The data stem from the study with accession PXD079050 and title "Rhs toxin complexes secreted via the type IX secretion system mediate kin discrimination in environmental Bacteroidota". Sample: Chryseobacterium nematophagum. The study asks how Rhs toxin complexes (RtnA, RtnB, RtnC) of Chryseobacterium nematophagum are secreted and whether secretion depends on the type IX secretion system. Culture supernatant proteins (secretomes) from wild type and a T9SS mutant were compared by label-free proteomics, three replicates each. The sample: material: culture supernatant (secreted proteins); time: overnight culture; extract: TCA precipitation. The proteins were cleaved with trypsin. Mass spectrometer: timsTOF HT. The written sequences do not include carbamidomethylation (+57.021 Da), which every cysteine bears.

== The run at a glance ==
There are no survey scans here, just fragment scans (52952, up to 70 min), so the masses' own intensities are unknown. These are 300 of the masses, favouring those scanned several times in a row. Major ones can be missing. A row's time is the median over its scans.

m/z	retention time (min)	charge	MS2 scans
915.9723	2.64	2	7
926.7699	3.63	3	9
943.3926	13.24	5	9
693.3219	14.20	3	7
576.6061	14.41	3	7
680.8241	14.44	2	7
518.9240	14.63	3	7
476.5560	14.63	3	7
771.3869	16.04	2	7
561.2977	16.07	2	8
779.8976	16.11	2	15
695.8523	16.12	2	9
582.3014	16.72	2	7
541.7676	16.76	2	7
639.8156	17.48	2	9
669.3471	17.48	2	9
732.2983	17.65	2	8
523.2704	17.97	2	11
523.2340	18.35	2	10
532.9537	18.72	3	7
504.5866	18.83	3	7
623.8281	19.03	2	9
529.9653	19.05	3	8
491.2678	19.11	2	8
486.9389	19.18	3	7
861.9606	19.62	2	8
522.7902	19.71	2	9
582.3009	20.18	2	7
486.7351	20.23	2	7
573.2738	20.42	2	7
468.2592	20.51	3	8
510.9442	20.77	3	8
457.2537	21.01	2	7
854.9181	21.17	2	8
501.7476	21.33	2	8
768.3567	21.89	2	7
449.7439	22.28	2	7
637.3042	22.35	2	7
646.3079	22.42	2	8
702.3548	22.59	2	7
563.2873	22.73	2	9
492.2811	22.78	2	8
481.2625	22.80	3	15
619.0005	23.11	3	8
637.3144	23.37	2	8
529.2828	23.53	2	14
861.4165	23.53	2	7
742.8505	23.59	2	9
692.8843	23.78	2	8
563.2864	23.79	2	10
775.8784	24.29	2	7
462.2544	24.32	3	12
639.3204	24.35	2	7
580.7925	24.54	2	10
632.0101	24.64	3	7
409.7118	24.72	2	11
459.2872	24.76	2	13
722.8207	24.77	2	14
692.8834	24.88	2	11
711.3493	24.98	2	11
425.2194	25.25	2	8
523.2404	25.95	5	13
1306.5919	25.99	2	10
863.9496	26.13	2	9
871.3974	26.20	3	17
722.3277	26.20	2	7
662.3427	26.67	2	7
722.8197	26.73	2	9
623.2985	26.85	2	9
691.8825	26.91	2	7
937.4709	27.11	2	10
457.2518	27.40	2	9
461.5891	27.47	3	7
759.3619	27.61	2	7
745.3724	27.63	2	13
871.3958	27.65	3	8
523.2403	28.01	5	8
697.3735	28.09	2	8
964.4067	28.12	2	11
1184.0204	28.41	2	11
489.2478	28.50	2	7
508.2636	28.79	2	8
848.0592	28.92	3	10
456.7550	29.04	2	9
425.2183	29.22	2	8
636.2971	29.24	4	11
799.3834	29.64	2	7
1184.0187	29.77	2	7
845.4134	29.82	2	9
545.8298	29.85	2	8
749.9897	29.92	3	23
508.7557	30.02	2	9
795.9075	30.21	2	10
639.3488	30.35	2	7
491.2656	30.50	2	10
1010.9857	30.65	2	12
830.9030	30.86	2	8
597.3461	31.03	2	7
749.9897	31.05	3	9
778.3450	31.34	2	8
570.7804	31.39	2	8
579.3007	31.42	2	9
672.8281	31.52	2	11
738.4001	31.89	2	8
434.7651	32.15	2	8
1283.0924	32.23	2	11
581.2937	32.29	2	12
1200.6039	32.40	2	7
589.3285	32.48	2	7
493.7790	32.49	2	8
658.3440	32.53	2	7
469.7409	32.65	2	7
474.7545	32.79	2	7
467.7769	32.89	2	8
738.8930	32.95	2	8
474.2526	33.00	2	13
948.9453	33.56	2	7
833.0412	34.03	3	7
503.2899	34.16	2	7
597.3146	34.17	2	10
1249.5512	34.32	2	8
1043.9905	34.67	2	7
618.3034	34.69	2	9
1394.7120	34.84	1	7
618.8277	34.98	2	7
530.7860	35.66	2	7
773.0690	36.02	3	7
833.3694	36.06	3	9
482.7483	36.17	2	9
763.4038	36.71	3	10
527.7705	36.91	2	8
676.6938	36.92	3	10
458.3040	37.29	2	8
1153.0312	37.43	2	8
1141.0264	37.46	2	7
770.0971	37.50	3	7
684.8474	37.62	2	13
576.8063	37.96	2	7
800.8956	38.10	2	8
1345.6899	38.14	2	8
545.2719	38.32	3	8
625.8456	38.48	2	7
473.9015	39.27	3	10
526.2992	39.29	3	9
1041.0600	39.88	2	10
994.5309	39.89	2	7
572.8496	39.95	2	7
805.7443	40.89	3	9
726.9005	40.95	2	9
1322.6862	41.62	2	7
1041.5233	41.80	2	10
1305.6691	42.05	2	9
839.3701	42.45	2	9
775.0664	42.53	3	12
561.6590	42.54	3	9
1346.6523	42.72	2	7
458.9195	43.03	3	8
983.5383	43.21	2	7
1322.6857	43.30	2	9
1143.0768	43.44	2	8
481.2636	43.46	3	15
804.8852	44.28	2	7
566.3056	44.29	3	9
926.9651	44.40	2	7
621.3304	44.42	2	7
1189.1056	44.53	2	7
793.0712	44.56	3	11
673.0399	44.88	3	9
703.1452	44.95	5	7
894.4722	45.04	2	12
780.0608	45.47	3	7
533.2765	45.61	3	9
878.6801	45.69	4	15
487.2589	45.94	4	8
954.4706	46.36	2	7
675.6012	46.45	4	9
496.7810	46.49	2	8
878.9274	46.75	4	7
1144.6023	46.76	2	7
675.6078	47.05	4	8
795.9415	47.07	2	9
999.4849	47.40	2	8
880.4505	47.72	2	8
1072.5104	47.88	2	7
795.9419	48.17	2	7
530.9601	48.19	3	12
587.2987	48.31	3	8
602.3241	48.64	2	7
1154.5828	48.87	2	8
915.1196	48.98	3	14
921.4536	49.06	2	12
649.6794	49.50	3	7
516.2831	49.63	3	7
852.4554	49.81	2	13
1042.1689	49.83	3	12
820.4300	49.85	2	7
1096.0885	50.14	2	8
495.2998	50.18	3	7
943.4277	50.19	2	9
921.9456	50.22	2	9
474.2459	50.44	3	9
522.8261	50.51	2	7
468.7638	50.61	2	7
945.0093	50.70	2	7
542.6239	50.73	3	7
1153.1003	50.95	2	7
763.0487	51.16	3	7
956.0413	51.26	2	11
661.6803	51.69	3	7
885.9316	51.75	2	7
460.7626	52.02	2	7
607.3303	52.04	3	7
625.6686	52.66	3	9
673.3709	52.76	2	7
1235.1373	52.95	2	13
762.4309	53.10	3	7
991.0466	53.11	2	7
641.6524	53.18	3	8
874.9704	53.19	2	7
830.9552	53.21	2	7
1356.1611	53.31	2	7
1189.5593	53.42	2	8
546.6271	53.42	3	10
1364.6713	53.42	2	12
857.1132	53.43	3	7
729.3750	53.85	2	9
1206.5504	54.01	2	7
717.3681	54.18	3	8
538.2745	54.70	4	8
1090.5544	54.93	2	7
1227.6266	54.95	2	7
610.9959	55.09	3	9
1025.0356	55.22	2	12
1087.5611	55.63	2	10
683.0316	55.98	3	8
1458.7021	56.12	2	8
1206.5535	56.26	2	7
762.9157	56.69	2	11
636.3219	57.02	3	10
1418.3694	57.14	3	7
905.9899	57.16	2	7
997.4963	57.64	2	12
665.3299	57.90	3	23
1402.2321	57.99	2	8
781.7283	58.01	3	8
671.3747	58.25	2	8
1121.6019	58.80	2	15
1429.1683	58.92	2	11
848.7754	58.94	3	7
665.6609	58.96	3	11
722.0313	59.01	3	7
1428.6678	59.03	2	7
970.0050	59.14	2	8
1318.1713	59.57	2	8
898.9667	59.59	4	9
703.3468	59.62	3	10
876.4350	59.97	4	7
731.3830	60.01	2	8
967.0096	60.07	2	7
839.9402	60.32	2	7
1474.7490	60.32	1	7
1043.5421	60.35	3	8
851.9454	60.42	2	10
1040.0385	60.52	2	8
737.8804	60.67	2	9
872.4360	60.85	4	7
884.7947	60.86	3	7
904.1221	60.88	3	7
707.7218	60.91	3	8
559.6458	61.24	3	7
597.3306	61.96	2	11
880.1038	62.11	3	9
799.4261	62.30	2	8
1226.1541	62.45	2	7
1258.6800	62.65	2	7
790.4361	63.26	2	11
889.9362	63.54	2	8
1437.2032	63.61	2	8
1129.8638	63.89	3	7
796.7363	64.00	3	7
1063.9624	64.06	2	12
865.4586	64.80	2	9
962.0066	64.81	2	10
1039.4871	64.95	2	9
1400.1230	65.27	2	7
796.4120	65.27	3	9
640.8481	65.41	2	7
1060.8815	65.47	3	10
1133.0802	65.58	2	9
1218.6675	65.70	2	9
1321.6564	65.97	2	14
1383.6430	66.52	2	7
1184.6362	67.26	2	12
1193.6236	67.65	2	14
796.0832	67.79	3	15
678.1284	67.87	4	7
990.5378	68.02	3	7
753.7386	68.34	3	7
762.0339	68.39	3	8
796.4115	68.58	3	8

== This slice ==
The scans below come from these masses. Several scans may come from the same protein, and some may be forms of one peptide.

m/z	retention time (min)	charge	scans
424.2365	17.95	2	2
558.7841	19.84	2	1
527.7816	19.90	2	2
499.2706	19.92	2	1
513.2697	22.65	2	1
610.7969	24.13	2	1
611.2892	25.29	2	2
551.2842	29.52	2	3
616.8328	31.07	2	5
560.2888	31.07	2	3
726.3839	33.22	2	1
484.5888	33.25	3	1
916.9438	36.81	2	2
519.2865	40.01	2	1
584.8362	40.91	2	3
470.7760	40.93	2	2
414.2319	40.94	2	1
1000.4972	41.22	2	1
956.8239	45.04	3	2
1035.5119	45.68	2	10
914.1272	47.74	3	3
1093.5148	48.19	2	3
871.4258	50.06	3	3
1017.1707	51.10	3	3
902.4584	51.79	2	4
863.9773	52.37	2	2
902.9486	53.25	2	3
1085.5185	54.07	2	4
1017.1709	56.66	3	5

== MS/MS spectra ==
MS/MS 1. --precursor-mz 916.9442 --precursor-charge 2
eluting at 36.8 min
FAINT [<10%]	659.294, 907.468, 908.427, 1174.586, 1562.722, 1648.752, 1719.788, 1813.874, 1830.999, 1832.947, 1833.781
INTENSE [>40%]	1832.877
Labelled peaks: 1174.586 y(9); 1648.752 y(13); 1719.788 y(14); 659.294 b(6); 908.427 p-NH3^2; 1832.877 p
Candidates:
#1 IASEEEPKFEFYTSR [0.60]
Source protein: Arginine decarboxylase (D1631_07150, A0A3M7THP4), if the peptide is right

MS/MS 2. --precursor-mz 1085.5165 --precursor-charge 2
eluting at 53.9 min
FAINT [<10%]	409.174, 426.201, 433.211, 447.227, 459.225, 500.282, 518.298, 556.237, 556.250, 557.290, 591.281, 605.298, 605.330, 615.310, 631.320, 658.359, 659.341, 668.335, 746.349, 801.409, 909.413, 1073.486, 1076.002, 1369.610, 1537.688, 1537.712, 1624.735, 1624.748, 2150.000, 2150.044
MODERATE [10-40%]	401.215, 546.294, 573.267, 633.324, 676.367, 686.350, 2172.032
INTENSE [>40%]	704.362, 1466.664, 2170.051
Labelled peaks: 401.215 y(3); 500.282 y(4); 631.320 y(5); 746.349 y(6); 909.413 y(7); 1369.610 y(11); 1466.664 y(12); 1537.688 y(13); 1624.735 y(14); 433.211 b(4); 546.294 b(5); 633.324 b(6); 704.362 b(7); 801.409 b(8); 615.310 b(6)-H2O; 686.350 b(7)-H2O; 518.298 a(5); 605.330 a(6); 676.367 a(7)
Candidates:
#1 GVEFLSAPPEAYYDMVPER [0.99]
Source protein: 4-hydroxyphenylpyruvate dioxygenase (hppD, A0A3M7LBI0)

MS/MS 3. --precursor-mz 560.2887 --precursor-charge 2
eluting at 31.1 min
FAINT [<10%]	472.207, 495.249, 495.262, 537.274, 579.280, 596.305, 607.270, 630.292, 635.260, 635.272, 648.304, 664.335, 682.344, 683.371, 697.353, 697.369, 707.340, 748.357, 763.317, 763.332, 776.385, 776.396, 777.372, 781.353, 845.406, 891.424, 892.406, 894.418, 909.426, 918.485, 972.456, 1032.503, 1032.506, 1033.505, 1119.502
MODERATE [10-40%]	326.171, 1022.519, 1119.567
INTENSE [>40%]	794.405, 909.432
Labelled peaks: 495.262 y(4); 596.305 y(5); 697.353 y(6); 794.405 y(7); 909.432 y(8); 1022.519 y(9); 326.171 b(3); 682.344 b(7); 845.406 b(8); 579.280 y(5)-NH3; 776.396 y(7)-H2O; 777.372 y(7)-NH3; 891.424 y(8)-H2O; 892.406 y(8)-NH3; 664.335 b(7)-H2O; 1119.567 p; 648.304 int(PTTGYQ)
Candidates:
#1 PIDPTTGYQK [0.99]
Source protein: DUF4237 domain-containing protein (D1632_11045, A0A3M7LBH5)

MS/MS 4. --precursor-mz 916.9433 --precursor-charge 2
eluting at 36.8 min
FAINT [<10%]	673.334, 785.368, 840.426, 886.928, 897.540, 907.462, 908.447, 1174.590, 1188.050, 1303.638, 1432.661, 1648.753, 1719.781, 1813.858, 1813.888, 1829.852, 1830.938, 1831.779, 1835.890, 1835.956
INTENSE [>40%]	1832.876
Labelled peaks: 673.334 y(5); 1174.590 y(9); 1303.638 y(10); 1432.661 y(11); 1648.753 y(13); 1719.781 y(14); 1832.876 p
Candidates:
#1 IASEEEPKFEFYTSR [0.90]
Source protein: Arginine decarboxylase (D1631_07150, A0A3M7THP4)

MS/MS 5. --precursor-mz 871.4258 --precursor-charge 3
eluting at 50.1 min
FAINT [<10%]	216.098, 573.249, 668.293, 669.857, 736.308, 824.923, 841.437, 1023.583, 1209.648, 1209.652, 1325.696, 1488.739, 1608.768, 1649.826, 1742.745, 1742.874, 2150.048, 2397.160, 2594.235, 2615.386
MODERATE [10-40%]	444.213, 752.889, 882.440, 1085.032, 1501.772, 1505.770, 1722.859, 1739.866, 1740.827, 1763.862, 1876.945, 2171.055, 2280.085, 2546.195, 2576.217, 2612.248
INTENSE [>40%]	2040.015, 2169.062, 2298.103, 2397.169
Labelled peaks: 1023.583 y(10); 1209.652 y(12); 669.857 y(13)^2; 1501.772 y(14); 824.923 y(15)^2; 1763.862 y(16); 882.440 y(16)^2; 1876.945 y(17); 2040.015 y(18); 2169.062 y(19); 1085.032 y(19)^2; 2298.103 y(20); 2397.160 y(21); 216.098 b(2); 444.213 b(4); 573.249 b(5); 736.308 b(6); 2280.085 y(20)-H2O; 2612.248 p
Candidates:
#1 SQVEEYLDFYEGEGVQHIAVATK [0.99]
Source protein: 4-hydroxyphenylpyruvate dioxygenase (hppD, A0A3M7LBI0)

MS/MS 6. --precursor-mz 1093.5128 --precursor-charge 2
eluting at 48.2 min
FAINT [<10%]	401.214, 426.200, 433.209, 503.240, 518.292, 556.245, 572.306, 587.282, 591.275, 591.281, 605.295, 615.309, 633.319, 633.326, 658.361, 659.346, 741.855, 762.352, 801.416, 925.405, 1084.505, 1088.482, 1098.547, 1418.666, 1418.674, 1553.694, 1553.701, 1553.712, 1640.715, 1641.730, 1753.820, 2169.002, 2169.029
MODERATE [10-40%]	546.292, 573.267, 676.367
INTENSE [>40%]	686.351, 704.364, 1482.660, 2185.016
Relative to scan 2, the neutral mass is about 15.99 Da heavier. Recurring here: scan 2's b(4), b(5), b(6), b(7), b(8) and y(3). Moved by the same mass: scan 2's y(6) to 762.352, y(7) to 925.405, y(12) to 1482.660, y(13) to 1553.694, y(14) to 1640.715.
Labelled peaks: 401.214 y(3); 762.352 y(6); 925.405 y(7); 1088.482 y(8); 1482.660 y(12); 1553.694 y(13); 1640.715 y(14); 1753.820 y(15); 433.209 b(4); 546.292 b(5); 633.326 b(6); 704.364 b(7); 801.416 b(8); 1098.547 b(11); 1418.666 y(12)-CH4SO; 615.309 b(6)-H2O; 686.351 b(7)-H2O; 676.367 a(7); 1084.505 p-H2O^2; 1641.730 y(14) iso1
Candidates:
#1 GVEFLSAPPEAYYDM(ox)VPER [0.99]
Source protein: 4-hydroxyphenylpyruvate dioxygenase (hppD, A0A3M7LBI0)

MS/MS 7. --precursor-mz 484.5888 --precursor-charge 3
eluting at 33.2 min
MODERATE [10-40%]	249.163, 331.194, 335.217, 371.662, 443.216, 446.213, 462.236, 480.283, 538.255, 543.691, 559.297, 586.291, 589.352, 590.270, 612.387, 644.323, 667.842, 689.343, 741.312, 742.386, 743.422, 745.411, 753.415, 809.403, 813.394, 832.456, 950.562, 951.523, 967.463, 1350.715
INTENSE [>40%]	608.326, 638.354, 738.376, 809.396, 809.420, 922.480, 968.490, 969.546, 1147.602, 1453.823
Labelled peaks: 480.283 y(4); 738.376 y(6); 809.403 y(7); 922.480 y(8); 1350.715 y(11); 1147.602 y(10)-NH3; 644.323 b(11)-H2O^2; 443.216 int(LAEE)
Candidates:
#1 TWNKLAEEGYIK [0.90]
Source protein: DUF4237 domain-containing protein (D1632_11045, A0A3M7LBH5)

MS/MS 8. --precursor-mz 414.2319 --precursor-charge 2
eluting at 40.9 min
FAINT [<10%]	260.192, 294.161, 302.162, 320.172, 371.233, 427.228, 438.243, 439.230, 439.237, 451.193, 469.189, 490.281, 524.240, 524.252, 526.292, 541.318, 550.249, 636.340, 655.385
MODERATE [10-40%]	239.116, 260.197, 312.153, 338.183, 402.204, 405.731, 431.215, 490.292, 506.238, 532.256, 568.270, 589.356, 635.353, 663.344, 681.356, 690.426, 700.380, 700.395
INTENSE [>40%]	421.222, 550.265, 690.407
Labelled peaks: 260.197 y(2); 490.292 y(4); 589.356 y(5); 690.407 y(6); 239.116 b(2); 338.183 b(3); 439.230 b(4); 568.270 b(5); 681.356 b(6); 371.233 y(3)-H2O; 320.172 b(3)-H2O; 421.222 b(4)-H2O; 550.265 b(5)-H2O; 663.344 b(6)-H2O; 431.215 int(TVTE)
Candidates:
#1 HTVTELK [0.90]
Source protein: 4-hydroxyphenylpyruvate dioxygenase (hppD, A0A3M7LBI0)

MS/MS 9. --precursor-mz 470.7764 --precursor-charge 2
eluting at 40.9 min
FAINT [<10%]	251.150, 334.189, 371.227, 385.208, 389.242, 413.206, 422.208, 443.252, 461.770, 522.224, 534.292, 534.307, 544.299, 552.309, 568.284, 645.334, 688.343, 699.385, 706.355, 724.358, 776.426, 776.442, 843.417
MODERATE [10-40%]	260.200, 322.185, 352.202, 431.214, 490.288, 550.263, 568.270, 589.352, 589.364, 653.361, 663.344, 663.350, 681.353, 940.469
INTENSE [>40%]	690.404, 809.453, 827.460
Relative to scan 8, this peptide measures about 113.09 Da heavier. The peaks in common include scan 8's y(2), y(4), y(5) and y(6). Moved by the same mass: that scan's b(2) to 352.202 (b(3) here), b(4) to 552.309 (b(5) here), b(5) to 681.353 (b(6) here).
Labelled peaks: 260.200 y(2); 389.242 y(3); 490.288 y(4); 589.352 y(5); 690.404 y(6); 827.460 y(7); 251.150 b(2); 352.202 b(3); 552.309 b(5); 681.353 b(6); 371.227 y(3)-H2O; 809.453 y(7)-H2O; 334.189 b(3)-H2O; 534.307 b(5)-H2O; 663.344 b(6)-H2O; 776.426 b(7)-H2O; 653.361 a(6); 461.770 p-H2O^2; 431.214 int(TVTE); 443.252 int(VTEL)
Candidates:
#1 IHTVTELK [0.99]
Source protein: 4-hydroxyphenylpyruvate dioxygenase (hppD, A0A3M7LBI0)

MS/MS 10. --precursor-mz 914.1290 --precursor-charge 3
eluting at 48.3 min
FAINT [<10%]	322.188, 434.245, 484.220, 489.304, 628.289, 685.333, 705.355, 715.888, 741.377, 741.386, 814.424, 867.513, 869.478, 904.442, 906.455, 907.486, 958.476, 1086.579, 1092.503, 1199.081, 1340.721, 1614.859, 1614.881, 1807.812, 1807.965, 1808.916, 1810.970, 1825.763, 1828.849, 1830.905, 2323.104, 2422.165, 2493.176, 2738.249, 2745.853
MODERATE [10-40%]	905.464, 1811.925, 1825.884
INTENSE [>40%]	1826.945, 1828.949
Labelled peaks: 489.304 y(5); 867.513 y(8); 1199.081 y(21)^2; 1092.503 b(9); 2323.104 b(20); 2422.165 b(21); 2493.176 b(22)
Candidates:
#1 KSQVEEYLDFYEGEGVQHIAVATK [0.90]
Source protein: 4-hydroxyphenylpyruvate dioxygenase (hppD, A0A3M7LBI0)

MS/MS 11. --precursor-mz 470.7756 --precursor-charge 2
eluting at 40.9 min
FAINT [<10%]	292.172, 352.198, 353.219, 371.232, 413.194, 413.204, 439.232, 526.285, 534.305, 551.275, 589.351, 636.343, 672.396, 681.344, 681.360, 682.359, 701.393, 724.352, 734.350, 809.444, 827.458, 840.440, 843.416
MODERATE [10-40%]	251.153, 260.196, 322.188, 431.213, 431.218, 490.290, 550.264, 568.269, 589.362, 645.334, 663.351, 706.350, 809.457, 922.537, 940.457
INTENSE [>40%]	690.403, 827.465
The same precursor as scan 9 and at about the same time. The peaks in common include that scan's b(2), b(3), b(6), y(2), y(4), y(5), y(6) and y(7).
Labelled peaks: 260.196 y(2); 490.290 y(4); 589.351 y(5); 690.403 y(6); 827.465 y(7); 251.153 b(2); 352.198 b(3); 681.360 b(6); 371.232 y(3)-H2O; 672.396 y(6)-H2O; 809.457 y(7)-H2O; 534.305 b(5)-H2O; 663.351 b(6)-H2O; 431.213 int(TVTE); 439.232 int(HTVT)
Candidates:
#1 IHTVTELK [0.99]
Source protein: 4-hydroxyphenylpyruvate dioxygenase (hppD, A0A3M7LBI0)

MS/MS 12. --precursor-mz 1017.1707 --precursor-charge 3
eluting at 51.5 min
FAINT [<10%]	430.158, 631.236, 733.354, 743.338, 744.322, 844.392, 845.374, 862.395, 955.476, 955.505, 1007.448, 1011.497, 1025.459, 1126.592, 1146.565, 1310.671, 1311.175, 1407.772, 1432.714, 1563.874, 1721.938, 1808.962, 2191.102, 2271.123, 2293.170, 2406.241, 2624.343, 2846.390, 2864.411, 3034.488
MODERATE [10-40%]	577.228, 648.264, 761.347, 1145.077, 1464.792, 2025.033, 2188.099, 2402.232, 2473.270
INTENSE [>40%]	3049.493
Labelled peaks: 1126.592 y(9); 1407.772 y(12); 1464.792 y(13); 1721.938 y(16); 1808.962 y(17); 955.505 y(18)^2; 2025.033 y(19); 2188.099 y(20); 1145.077 y(21)^2; 2402.232 y(22); 2473.270 y(23); 1310.671 y(24)^2; 2864.411 y(26); 1432.714 y(26)^2; 955.476 y(26)^3; 430.158 b(4); 577.228 b(5); 648.264 b(6); 761.347 b(7); 862.395 b(8); 1025.459 b(9); 2271.123 y(21)-H2O; 2846.390 y(26)-H2O; 631.236 b(6)-NH3; 743.338 b(7)-H2O; 744.322 b(7)-NH3; 844.392 b(8)-H2O; 845.374 b(8)-NH3; 1007.448 b(9)-H2O; 733.354 a(7); 1011.497 p-NH3^3; 3049.493 p; 1311.175 y(24)^2 iso1
Candidates:
#1 NADEFALTYDTSGTVGPAIKDQAFNLYK [0.99]
Source protein: DUF4237 domain-containing protein (D1632_11045, A0A3M7LBH5)

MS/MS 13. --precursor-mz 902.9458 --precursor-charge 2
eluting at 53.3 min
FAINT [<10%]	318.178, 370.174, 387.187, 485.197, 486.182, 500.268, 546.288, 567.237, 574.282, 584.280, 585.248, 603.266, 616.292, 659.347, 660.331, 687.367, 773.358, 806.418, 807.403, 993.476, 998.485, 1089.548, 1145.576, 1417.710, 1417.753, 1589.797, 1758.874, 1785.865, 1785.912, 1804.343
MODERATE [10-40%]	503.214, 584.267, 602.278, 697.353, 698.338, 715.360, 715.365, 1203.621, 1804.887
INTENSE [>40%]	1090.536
Labelled peaks: 318.178 y(4); 546.288 y(6); 660.331 y(7); 807.403 y(8); 993.476 y(9); 1090.536 y(10); 1203.621 y(11); 1417.710 y(13); 1589.797 y(15); 503.214 b(5); 602.278 b(6); 715.360 b(7); 998.485 b(9); 1145.576 b(10); 370.174 b(4)-H2O; 485.197 b(5)-H2O; 486.182 b(5)-NH3; 584.267 b(6)-H2O; 585.248 b(6)-NH3; 697.353 b(7)-H2O; 698.338 b(7)-NH3; 574.282 a(6); 687.367 a(7); 1804.887 p; 387.187 int(TADV); 773.358 int(PWFNQ(deam)V)
Candidates:
#1 SQTADVIPWFNQ(deam)VGGGK [0.90]
Source protein: DUF4237 domain-containing protein (D1632_11045, A0A3M7LBH5)

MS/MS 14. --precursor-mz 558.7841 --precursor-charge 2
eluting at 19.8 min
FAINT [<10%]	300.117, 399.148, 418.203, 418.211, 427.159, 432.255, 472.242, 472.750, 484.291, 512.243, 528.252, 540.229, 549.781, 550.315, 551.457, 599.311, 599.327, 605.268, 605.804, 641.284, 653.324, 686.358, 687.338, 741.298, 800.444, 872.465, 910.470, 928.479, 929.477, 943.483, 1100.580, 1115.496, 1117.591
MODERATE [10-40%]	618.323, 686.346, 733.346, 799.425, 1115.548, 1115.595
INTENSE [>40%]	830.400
Labelled peaks: 484.291 y(4); 599.311 y(5); 686.346 y(6); 799.425 y(7); 928.479 y(8); 910.470 y(8)-H2O; 300.117 b(3)-H2O; 549.781 p-H2O^2
Candidates:
#1 TSEISDSHLK [0.99]
Source protein: Small ribosomal subunit biogenesis GTPase RsgA (rsgA, A0A3M7LAT4)

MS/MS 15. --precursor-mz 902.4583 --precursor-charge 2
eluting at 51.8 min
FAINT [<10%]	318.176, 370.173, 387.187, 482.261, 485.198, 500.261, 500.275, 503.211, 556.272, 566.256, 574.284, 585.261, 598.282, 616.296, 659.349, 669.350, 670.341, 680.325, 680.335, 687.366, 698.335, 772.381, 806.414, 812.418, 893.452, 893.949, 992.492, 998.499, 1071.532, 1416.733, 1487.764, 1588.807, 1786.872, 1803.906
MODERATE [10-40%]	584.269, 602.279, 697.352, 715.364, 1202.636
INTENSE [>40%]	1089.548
Against scan 13, this peptide measures about 0.97 Da lighter. Recurring here: scan 13's b(5), b(6), b(7), b(9) and y(4). Moved by the same mass: scan 13's y(7) to 659.349, y(8) to 806.414, y(9) to 992.492, y(10) to 1089.548, y(11) to 1202.636.
Labelled peaks: 318.176 y(4); 659.349 y(7); 806.414 y(8); 992.492 y(9); 1089.548 y(10); 1202.636 y(11); 1416.733 y(13); 1487.764 y(14); 1588.807 y(15); 503.211 b(5); 602.279 b(6); 715.364 b(7); 812.418 b(8); 998.499 b(9); 370.173 b(4)-H2O; 485.198 b(5)-H2O; 584.269 b(6)-H2O; 585.261 b(6)-NH3; 697.352 b(7)-H2O; 698.335 b(7)-NH3; 574.284 a(6); 687.366 a(7); 893.452 p-H2O^2; 893.949 p-NH3^2; 1803.906 p; 387.187 int(TADV); 772.381 int(PWFNQV)
Candidates:
#1 SQTADVIPWFNQVGGGK [0.99]
Source protein: DUF4237 domain-containing protein (D1632_11045, A0A3M7LBH5)

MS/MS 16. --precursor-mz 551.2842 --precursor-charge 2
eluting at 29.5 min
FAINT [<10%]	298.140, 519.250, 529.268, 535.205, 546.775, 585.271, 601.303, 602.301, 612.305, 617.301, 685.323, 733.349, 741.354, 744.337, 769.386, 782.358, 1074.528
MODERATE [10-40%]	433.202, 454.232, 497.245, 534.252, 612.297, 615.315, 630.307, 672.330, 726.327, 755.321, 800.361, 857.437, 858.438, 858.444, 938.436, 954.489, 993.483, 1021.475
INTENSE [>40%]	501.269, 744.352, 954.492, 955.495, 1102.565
Labelled peaks: 501.269 y(5); 630.307 y(6); 744.352 y(7); 857.437 y(8); 954.489 y(9); 601.303 b(5); 769.386 b(7); 612.297 y(6)-H2O; 938.436 b(9)-NH3; 298.140 int(EPA); 454.232 int(PINE); 858.444 y(8) iso1
Candidates:
#1 FPINEPAEGK [0.99]
Source protein: 4-hydroxyphenylpyruvate dioxygenase (hppD, A0A3M7LBI0)

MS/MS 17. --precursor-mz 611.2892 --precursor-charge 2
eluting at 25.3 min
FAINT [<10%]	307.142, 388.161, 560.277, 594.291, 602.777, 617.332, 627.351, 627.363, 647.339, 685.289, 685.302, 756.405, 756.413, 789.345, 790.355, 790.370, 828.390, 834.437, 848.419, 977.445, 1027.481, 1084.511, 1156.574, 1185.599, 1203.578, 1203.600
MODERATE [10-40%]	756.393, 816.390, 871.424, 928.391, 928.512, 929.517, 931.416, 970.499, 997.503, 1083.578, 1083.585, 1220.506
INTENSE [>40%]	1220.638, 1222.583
Labelled peaks: 594.291 y(6); 828.390 y(8); 1027.481 y(10); 1084.511 y(11); 685.302 b(7); 928.391 b(10); 602.777 p-NH3^2
Candidates:
#1 HGAQSFGAGN(deam)FK [0.70]
Source protein: 4-hydroxyphenylpyruvate dioxygenase (hppD, A0A3M7LBI0), if the peptide is right

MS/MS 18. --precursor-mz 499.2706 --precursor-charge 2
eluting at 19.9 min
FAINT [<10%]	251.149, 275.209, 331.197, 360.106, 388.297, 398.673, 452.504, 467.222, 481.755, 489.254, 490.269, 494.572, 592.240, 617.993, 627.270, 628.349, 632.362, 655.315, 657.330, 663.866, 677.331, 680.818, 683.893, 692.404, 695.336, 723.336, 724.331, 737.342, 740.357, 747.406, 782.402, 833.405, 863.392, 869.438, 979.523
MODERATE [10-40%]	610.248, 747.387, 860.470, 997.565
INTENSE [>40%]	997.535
Labelled peaks: 275.209 y(2); 388.297 y(3); 632.362 y(5); 747.387 y(6); 860.470 y(7); 251.149 b(2); 610.248 b(5); 723.336 b(6); 592.240 b(5)-H2O; 833.405 b(7)-H2O; 695.336 a(6); 490.269 p-H2O^2; 997.535 p; 360.106 int(DED)
Candidates:
#1 HIDEDLKK [0.98]
Source protein: 4-hydroxyphenylpyruvate dioxygenase (hppD, A0A3M7LBI0)

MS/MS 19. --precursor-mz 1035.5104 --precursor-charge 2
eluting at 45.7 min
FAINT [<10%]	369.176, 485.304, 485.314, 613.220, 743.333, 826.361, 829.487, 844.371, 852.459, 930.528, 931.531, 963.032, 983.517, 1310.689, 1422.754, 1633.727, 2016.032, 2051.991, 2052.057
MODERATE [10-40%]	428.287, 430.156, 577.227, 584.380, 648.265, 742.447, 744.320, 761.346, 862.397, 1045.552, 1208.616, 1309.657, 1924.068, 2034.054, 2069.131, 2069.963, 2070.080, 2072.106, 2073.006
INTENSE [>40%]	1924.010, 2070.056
Against scan 12, the neutral mass is about 979.48 Da lighter. Recurring here: that scan's b(4), b(5), b(6), b(7) and b(8). Moved by the same mass: that scan's y(12) to 428.287 (y(4) here), y(13) to 485.304 (y(5) here), y(16) to 742.447 (y(8) here), y(17) to 829.487 (y(9) here), y(19) to 1045.552 (y(11) here).
Labelled peaks: 428.287 y(4); 485.304 y(5); 584.380 y(6); 742.447 y(8); 829.487 y(9); 930.528 y(10); 1045.552 y(11); 1208.616 y(12); 1309.657 y(13); 1422.754 y(14); 430.156 b(4); 577.227 b(5); 648.265 b(6); 761.346 b(7); 862.397 b(8); 743.333 b(7)-H2O; 744.320 b(7)-NH3; 931.531 y(10) iso1
Candidates:
#1 NADEFALTYDTSGTVGPAIK [0.99]
Source protein: DUF4237 domain-containing protein (D1632_11045, A0A3M7LBH5)

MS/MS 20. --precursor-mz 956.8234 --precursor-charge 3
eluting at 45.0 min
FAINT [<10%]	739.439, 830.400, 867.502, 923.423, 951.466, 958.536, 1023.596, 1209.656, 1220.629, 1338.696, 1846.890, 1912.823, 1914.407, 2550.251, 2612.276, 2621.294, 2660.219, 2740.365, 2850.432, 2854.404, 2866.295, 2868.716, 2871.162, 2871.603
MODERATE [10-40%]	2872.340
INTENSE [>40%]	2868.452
Relative to scan 10, this peptide measures about 128.08 Da heavier. Recurring here: scan 10's y(8). Shifted by that mass: scan 10's b(21) to 2550.251 (b(22) here), b(22) to 2621.294 (b(23) here).
Labelled peaks: 739.439 y(7); 867.502 y(8); 1023.596 y(10); 1209.656 y(12); 1338.696 y(13); 2612.276 y(23); 2740.365 y(24); 1220.629 b(10); 830.400 b(13)^2; 923.423 b(15)^2; 2550.251 b(22); 2621.294 b(23); 2868.452 p
Candidates:
#1 KKSQVEEYLDFYEGEGVQHIAVATK [0.90]
Source protein: 4-hydroxyphenylpyruvate dioxygenase (hppD, A0A3M7LBI0)

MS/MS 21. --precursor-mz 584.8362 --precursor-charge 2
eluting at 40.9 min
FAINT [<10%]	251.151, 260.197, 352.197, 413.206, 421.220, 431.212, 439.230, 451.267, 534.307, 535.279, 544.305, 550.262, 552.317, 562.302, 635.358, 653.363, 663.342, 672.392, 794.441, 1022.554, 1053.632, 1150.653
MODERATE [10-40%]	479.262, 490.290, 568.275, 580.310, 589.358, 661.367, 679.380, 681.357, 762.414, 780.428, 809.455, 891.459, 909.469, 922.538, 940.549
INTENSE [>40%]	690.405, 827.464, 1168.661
Relative to scan 9, this peptide measures about 228.12 Da heavier. The peaks in common include that scan's y(2), y(4), y(5), y(6) and y(7). Shifted by that mass: scan 9's b(2) to 479.262 (b(4) here), b(3) to 580.310 (b(5) here), b(5) to 780.428 (b(7) here), b(6) to 909.469 (b(8) here).
Labelled peaks: 260.197 y(2); 490.290 y(4); 589.358 y(5); 690.405 y(6); 827.464 y(7); 940.549 y(8); 1053.632 y(9); 479.262 b(4); 580.310 b(5); 679.380 b(6); 780.428 b(7); 909.469 b(8); 1022.554 b(9); 672.392 y(6)-H2O; 809.455 y(7)-H2O; 922.538 y(8)-H2O; 562.302 b(5)-H2O; 661.367 b(6)-H2O; 762.414 b(7)-H2O; 891.459 b(8)-H2O; 451.267 a(4); 552.317 a(5); 1168.661 p; 251.151 int(IH); 352.197 int(IHT); 431.212 int(TVTE); 439.230 int(HTVT)
Candidates:
#1 DIIHTVTELK [0.99]
Source protein: 4-hydroxyphenylpyruvate dioxygenase (hppD, A0A3M7LBI0)

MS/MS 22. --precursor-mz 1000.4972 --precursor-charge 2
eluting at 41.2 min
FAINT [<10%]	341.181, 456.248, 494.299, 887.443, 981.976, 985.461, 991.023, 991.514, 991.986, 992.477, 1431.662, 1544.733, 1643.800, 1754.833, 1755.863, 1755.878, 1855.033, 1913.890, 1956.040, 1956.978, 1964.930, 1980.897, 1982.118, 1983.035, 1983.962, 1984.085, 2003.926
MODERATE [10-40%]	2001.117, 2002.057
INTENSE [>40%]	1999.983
Labelled peaks: 494.299 y(4); 1431.662 y(12); 1544.733 y(13); 1643.800 y(14); 456.248 b(4); 1754.833 y(15)-H2O; 991.986 p-NH3^2; 1999.983 p
Candidates:
#1 NIEVICNGFKTDDYLAK [0.90]
Source protein: Arginine decarboxylase (D1631_07150, A0A3M7THP4)

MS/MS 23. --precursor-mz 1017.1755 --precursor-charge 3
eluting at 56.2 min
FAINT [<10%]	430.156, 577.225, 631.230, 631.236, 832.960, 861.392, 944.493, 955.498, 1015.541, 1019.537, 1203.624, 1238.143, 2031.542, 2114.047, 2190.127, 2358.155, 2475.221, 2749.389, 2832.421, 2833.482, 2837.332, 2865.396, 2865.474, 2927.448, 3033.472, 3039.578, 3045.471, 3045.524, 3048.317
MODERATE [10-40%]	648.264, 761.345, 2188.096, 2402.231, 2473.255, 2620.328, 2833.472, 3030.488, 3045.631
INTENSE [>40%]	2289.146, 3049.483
The same precursor as scan 12, but 5 min later. Shared peaks include that scan's b(4), b(5), b(6), b(7), y(18)^2, y(20), y(22) and y(23).
Labelled peaks: 832.960 y(15)^2; 955.498 y(18)^2; 2188.096 y(20); 2289.146 y(21); 2402.231 y(22); 2473.255 y(23); 2620.328 y(24); 2749.389 y(25); 430.156 b(4); 577.225 b(5); 648.264 b(6); 761.345 b(7); 631.236 b(6)-NH3; 3049.483 p
Candidates:
#1 NADEFALTYDTSGTVGPAIKDQAFNLYK [0.90]
Source protein: DUF4237 domain-containing protein (D1632_11045, A0A3M7LBH5)

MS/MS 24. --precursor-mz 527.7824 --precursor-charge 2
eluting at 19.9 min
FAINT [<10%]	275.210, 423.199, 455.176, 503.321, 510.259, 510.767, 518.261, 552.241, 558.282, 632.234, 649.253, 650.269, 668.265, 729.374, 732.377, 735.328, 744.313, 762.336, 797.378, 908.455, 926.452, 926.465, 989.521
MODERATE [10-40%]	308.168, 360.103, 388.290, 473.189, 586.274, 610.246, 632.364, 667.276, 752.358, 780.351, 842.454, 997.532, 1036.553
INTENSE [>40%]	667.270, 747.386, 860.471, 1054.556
Relative to scan 18, the neutral mass is about 57.02 Da heavier. Recurring here: that scan's y(2), y(3), y(5), y(6) and y(7). Moved by the same mass: that scan's b(2) to 308.168 (b(3) here), b(5) to 667.270 (b(6) here), b(6) to 780.351 (b(7) here).
Labelled peaks: 275.210 y(2); 388.290 y(3); 503.321 y(4); 632.364 y(5); 747.386 y(6); 860.471 y(7); 997.532 y(8); 308.168 b(3); 423.199 b(4); 552.241 b(5); 667.270 b(6); 780.351 b(7); 908.455 b(8); 729.374 y(6)-H2O; 842.454 y(7)-H2O; 649.253 b(6)-H2O; 762.336 b(7)-H2O; 752.358 a(7); 1054.556 p; 360.103 int(DED); 473.189 int(IDED)
Candidates:
#1 GHIDEDLKK [0.99]
Source protein: 4-hydroxyphenylpyruvate dioxygenase (hppD, A0A3M7LBI0)

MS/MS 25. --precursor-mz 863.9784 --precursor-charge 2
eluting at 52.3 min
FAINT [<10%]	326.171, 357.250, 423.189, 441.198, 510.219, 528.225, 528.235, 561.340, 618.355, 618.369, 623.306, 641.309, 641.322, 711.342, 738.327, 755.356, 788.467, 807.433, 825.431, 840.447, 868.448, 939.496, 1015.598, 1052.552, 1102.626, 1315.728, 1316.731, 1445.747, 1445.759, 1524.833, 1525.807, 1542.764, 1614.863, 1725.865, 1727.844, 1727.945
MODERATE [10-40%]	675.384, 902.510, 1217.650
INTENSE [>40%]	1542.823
Labelled peaks: 357.250 y(3); 561.340 y(5); 618.355 y(6); 675.384 y(7); 788.467 y(8); 902.510 y(9); 1015.598 y(10); 1102.626 y(11); 1217.650 y(12); 1316.731 y(13); 1445.759 y(14); 1542.823 y(15); 807.433 y(16)^2; 825.431 b(8); 939.496 b(9); 1052.552 b(10); 1524.833 y(15)-H2O; 1525.807 y(15)-NH3; 326.171 int(PEV); 441.198 int(PEVD)
Candidates:
#1 IAPEVDSLNIGGGFPIK [0.99]
Source protein: Arginine decarboxylase (D1631_07150, A0A3M7THP4)

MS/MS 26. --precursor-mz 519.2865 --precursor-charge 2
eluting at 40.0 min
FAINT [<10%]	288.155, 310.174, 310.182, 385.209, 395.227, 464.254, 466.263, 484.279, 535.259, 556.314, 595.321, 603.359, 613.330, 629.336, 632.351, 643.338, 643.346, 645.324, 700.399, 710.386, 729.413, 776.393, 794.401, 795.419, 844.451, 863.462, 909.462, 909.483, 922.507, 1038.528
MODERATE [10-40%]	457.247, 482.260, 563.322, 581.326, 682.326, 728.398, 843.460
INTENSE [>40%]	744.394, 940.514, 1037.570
Labelled peaks: 310.174 y(2); 457.247 y(3); 556.314 y(4); 643.346 y(5); 744.394 y(6); 843.460 y(7); 940.514 y(8); 395.227 b(4); 482.260 b(5); 581.326 b(6); 728.398 b(7); 922.507 y(8)-H2O; 464.254 b(5)-H2O; 563.322 b(6)-H2O; 710.386 b(7)-H2O; 700.399 a(7); 1037.570 p; 288.155 int(VTS); 385.209 int(PVTS); 484.279 int(PVTSV)
Candidates:
#1 PPVTSVFYK [0.99]
Source protein: DUF4237 domain-containing protein (D1632_11045, A0A3M7LBH5)

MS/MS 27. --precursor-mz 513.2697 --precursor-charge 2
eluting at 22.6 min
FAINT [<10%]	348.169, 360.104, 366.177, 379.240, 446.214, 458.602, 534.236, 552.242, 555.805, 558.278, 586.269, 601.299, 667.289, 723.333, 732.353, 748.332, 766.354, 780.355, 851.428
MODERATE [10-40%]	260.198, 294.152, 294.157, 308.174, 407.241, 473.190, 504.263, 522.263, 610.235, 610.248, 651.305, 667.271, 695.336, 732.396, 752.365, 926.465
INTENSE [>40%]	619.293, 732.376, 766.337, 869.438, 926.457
Labelled peaks: 260.198 y(2); 504.263 y(4); 619.293 y(5); 732.376 y(6); 869.438 y(7); 926.457 y(8); 294.157 b(3); 407.241 b(4); 522.263 b(5); 651.305 b(6); 766.337 b(7); 851.428 y(7)-H2O; 748.332 b(7)-H2O; 308.174 int(GHI); 360.104 int(DED); 366.177 int(HID); 473.190 int(IDED)
Candidates:
#1 VGHIDEDLK [0.99]
Source protein: 4-hydroxyphenylpyruvate dioxygenase (hppD, A0A3M7LBI0)

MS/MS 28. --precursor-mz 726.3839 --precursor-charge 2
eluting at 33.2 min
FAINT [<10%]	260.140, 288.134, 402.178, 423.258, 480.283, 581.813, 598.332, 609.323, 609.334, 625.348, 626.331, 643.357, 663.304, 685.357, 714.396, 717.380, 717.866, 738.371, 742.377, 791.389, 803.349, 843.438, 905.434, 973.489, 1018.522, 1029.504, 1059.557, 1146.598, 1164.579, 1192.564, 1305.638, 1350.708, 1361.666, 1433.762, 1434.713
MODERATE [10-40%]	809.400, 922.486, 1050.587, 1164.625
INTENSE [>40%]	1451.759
Same neutral mass as scan 7, at another charge and at about the same time. Recurring here: scan 7's y(4), y(6), y(7), y(8) and y(11).
Labelled peaks: 423.258 y(3); 480.283 y(4); 609.323 y(5); 738.371 y(6); 809.400 y(7); 922.486 y(8); 1050.587 y(9); 1164.625 y(10); 1350.708 y(11); 288.134 b(2); 402.178 b(3); 643.357 b(5); 714.396 b(6); 843.438 b(7); 1029.504 b(9); 1192.564 b(10); 1305.638 b(11); 791.389 y(7)-H2O; 625.348 b(5)-H2O; 626.331 b(5)-NH3; 260.140 a(2); 717.380 p-H2O^2; 717.866 p-NH3^2; 1451.759 p
Candidates:
#1 TWNKLAEEGYIK [0.99]
Source protein: DUF4237 domain-containing protein (D1632_11045, A0A3M7LBH5)

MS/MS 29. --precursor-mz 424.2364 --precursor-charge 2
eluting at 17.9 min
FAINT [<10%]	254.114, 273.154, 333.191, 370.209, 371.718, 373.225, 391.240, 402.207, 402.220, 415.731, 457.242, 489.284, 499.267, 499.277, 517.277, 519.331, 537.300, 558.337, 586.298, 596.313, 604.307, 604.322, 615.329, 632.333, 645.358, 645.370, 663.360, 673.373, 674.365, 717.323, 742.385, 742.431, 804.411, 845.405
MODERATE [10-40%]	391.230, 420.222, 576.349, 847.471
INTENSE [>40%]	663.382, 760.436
Labelled peaks: 391.230 y(3); 519.331 y(4); 576.349 y(5); 663.382 y(6); 760.436 y(7); 457.242 b(5); 604.307 b(6); 373.225 y(3)-H2O; 645.370 y(6)-H2O; 742.431 y(7)-H2O; 371.718 y(7)-H2O^2; 254.114 b(3)-H2O; 586.298 b(6)-H2O; 415.731 p-NH3^2; 847.471 p; 273.154 int(SGK); 333.191 int(GKF); 370.209 int(PSGK); 420.222 int(SGKF); 517.277 int(PSGKF)
Candidates:
#1 SPSGKFPK [0.99]
Source protein: DUF4237 domain-containing protein (D1632_11045, A0A3M7LBH5)

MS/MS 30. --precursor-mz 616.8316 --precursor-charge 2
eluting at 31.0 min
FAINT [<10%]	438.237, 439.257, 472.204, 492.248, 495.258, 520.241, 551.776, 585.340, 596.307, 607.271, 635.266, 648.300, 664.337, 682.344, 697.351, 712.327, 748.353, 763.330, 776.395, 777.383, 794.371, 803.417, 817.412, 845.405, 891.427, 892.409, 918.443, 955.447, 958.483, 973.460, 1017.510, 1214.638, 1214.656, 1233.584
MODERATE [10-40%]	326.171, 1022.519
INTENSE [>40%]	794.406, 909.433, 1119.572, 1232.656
Against scan 3, the neutral mass is about 113.09 Da heavier. The peaks in common include that scan's y(4), y(5), y(6), y(7), y(8) and y(9). Moved by the same mass: scan 3's b(3) to 439.257 (b(4) here), b(8) to 958.483 (b(9) here).
Labelled peaks: 438.237 y(3); 495.258 y(4); 596.307 y(5); 697.351 y(6); 794.406 y(7); 909.433 y(8); 1022.519 y(9); 1119.572 y(10); 439.257 b(4); 958.483 b(9); 776.395 y(7)-H2O; 777.383 y(7)-NH3; 891.427 y(8)-H2O; 892.409 y(8)-NH3; 551.776 y(10)-NH3^2; 1232.656 p; 326.171 int(PID); 520.241 int(PTTGY); 648.300 int(PTTGYQ)
Candidates:
#1 IPIDPTTGYQK [0.99]
Source protein: DUF4237 domain-containing protein (D1632_11045, A0A3M7LBH5)

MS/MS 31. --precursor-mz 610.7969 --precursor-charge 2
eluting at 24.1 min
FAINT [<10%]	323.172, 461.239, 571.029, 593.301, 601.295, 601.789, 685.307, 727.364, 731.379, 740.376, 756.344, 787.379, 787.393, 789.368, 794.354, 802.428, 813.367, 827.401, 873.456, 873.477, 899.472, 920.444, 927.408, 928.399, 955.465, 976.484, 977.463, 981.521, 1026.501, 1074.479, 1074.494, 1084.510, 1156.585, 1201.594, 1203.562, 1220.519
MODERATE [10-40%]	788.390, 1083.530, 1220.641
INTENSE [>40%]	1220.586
Labelled peaks: 593.301 y(6); 740.376 y(7); 827.401 y(8); 955.465 y(9); 1026.501 y(10); 1083.530 y(11); 685.307 b(7); 756.344 b(8); 813.367 b(9); 927.408 b(10); 1074.479 b(11); 601.789 p-H2O^2; 1220.586 p
Candidates:
#1 HGAQSFGAGNFK [0.99]
Source protein: 4-hydroxyphenylpyruvate dioxygenase (hppD, A0A3M7LBI0)

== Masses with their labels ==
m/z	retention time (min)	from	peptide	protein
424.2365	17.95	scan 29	SPSGKFPK	DUF4237 domain-containing protein (A0A3M7LBH5)
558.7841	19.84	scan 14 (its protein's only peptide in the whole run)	TSEISDSHLK	rsgA (rests on one peptide)
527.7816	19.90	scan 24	GHIDEDLKK	hppD
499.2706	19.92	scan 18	HIDEDLKK	hppD
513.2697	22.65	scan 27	VGHIDEDLK	hppD
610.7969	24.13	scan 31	HGAQSFGAGNFK	hppD
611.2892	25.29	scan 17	HGAQSFGAGN(deam)FK (uncertain)	hppD, if the peptide is right
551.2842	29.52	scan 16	FPINEPAEGK	hppD
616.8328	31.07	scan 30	IPIDPTTGYQK	DUF4237 domain-containing protein (A0A3M7LBH5)
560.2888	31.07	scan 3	PIDPTTGYQK	DUF4237 domain-containing protein (A0A3M7LBH5)
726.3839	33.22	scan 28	TWNKLAEEGYIK	DUF4237 domain-containing protein (A0A3M7LBH5)
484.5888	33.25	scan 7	TWNKLAEEGYIK	DUF4237 domain-containing protein (A0A3M7LBH5)
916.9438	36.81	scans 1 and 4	IASEEEPKFEFYTSR	Arginine decarboxylase (A0A3M7THP4)
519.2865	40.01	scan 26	PPVTSVFYK	DUF4237 domain-containing protein (A0A3M7LBH5)
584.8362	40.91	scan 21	DIIHTVTELK	hppD
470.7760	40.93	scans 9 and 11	IHTVTELK	hppD
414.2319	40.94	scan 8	HTVTELK	hppD
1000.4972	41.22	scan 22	NIEVICNGFKTDDYLAK	Arginine decarboxylase (A0A3M7THP4)
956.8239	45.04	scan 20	KKSQVEEYLDFYEGEGVQHIAVATK	hppD
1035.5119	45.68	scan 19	NADEFALTYDTSGTVGPAIK	DUF4237 domain-containing protein (A0A3M7LBH5)
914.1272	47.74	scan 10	KSQVEEYLDFYEGEGVQHIAVATK	hppD
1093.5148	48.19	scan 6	GVEFLSAPPEAYYDM(ox)VPER	hppD
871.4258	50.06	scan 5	SQVEEYLDFYEGEGVQHIAVATK	hppD
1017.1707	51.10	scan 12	NADEFALTYDTSGTVGPAIKDQAFNLYK	DUF4237 domain-containing protein (A0A3M7LBH5)
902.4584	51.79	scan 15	SQTADVIPWFNQVGGGK	DUF4237 domain-containing protein (A0A3M7LBH5)
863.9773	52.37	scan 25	IAPEVDSLNIGGGFPIK	Arginine decarboxylase (A0A3M7THP4)
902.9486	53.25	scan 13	SQTADVIPWFNQ(deam)VGGGK	DUF4237 domain-containing protein (A0A3M7LBH5)
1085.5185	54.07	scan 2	GVEFLSAPPEAYYDMVPER	hppD
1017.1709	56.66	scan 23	NADEFALTYDTSGTVGPAIKDQAFNLYK	DUF4237 domain-containing protein (A0A3M7LBH5)

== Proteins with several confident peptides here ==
- Scans 2, 5, 6, 8, 9, 10, 11, 16, 18, 20, 21, 24, 27 and 31: 12 peptides of 4-hydroxyphenylpyruvate dioxygenase (hppD, A0A3M7LBI0). These scans cover residues 236-280, 283-311 and 349-360 of its 376 residues. Scan 17 may belong here too.
- Scans 3, 7, 12, 13, 15, 19, 23, 26, 28, 29 and 30: 8 peptides of DUF4237 domain-containing protein (D1632_11045, A0A3M7LBH5). These scans cover residues 33-69, 173-189, 195-217 and 223-230 of its 238 residues.
- Scans 4, 22 and 25: 3 peptides of Arginine decarboxylase (D1631_07150, A0A3M7THP4). These scans cover residues 125-141, 180-194 and 252-268 of its 464 residues. Scan 1 may belong here too.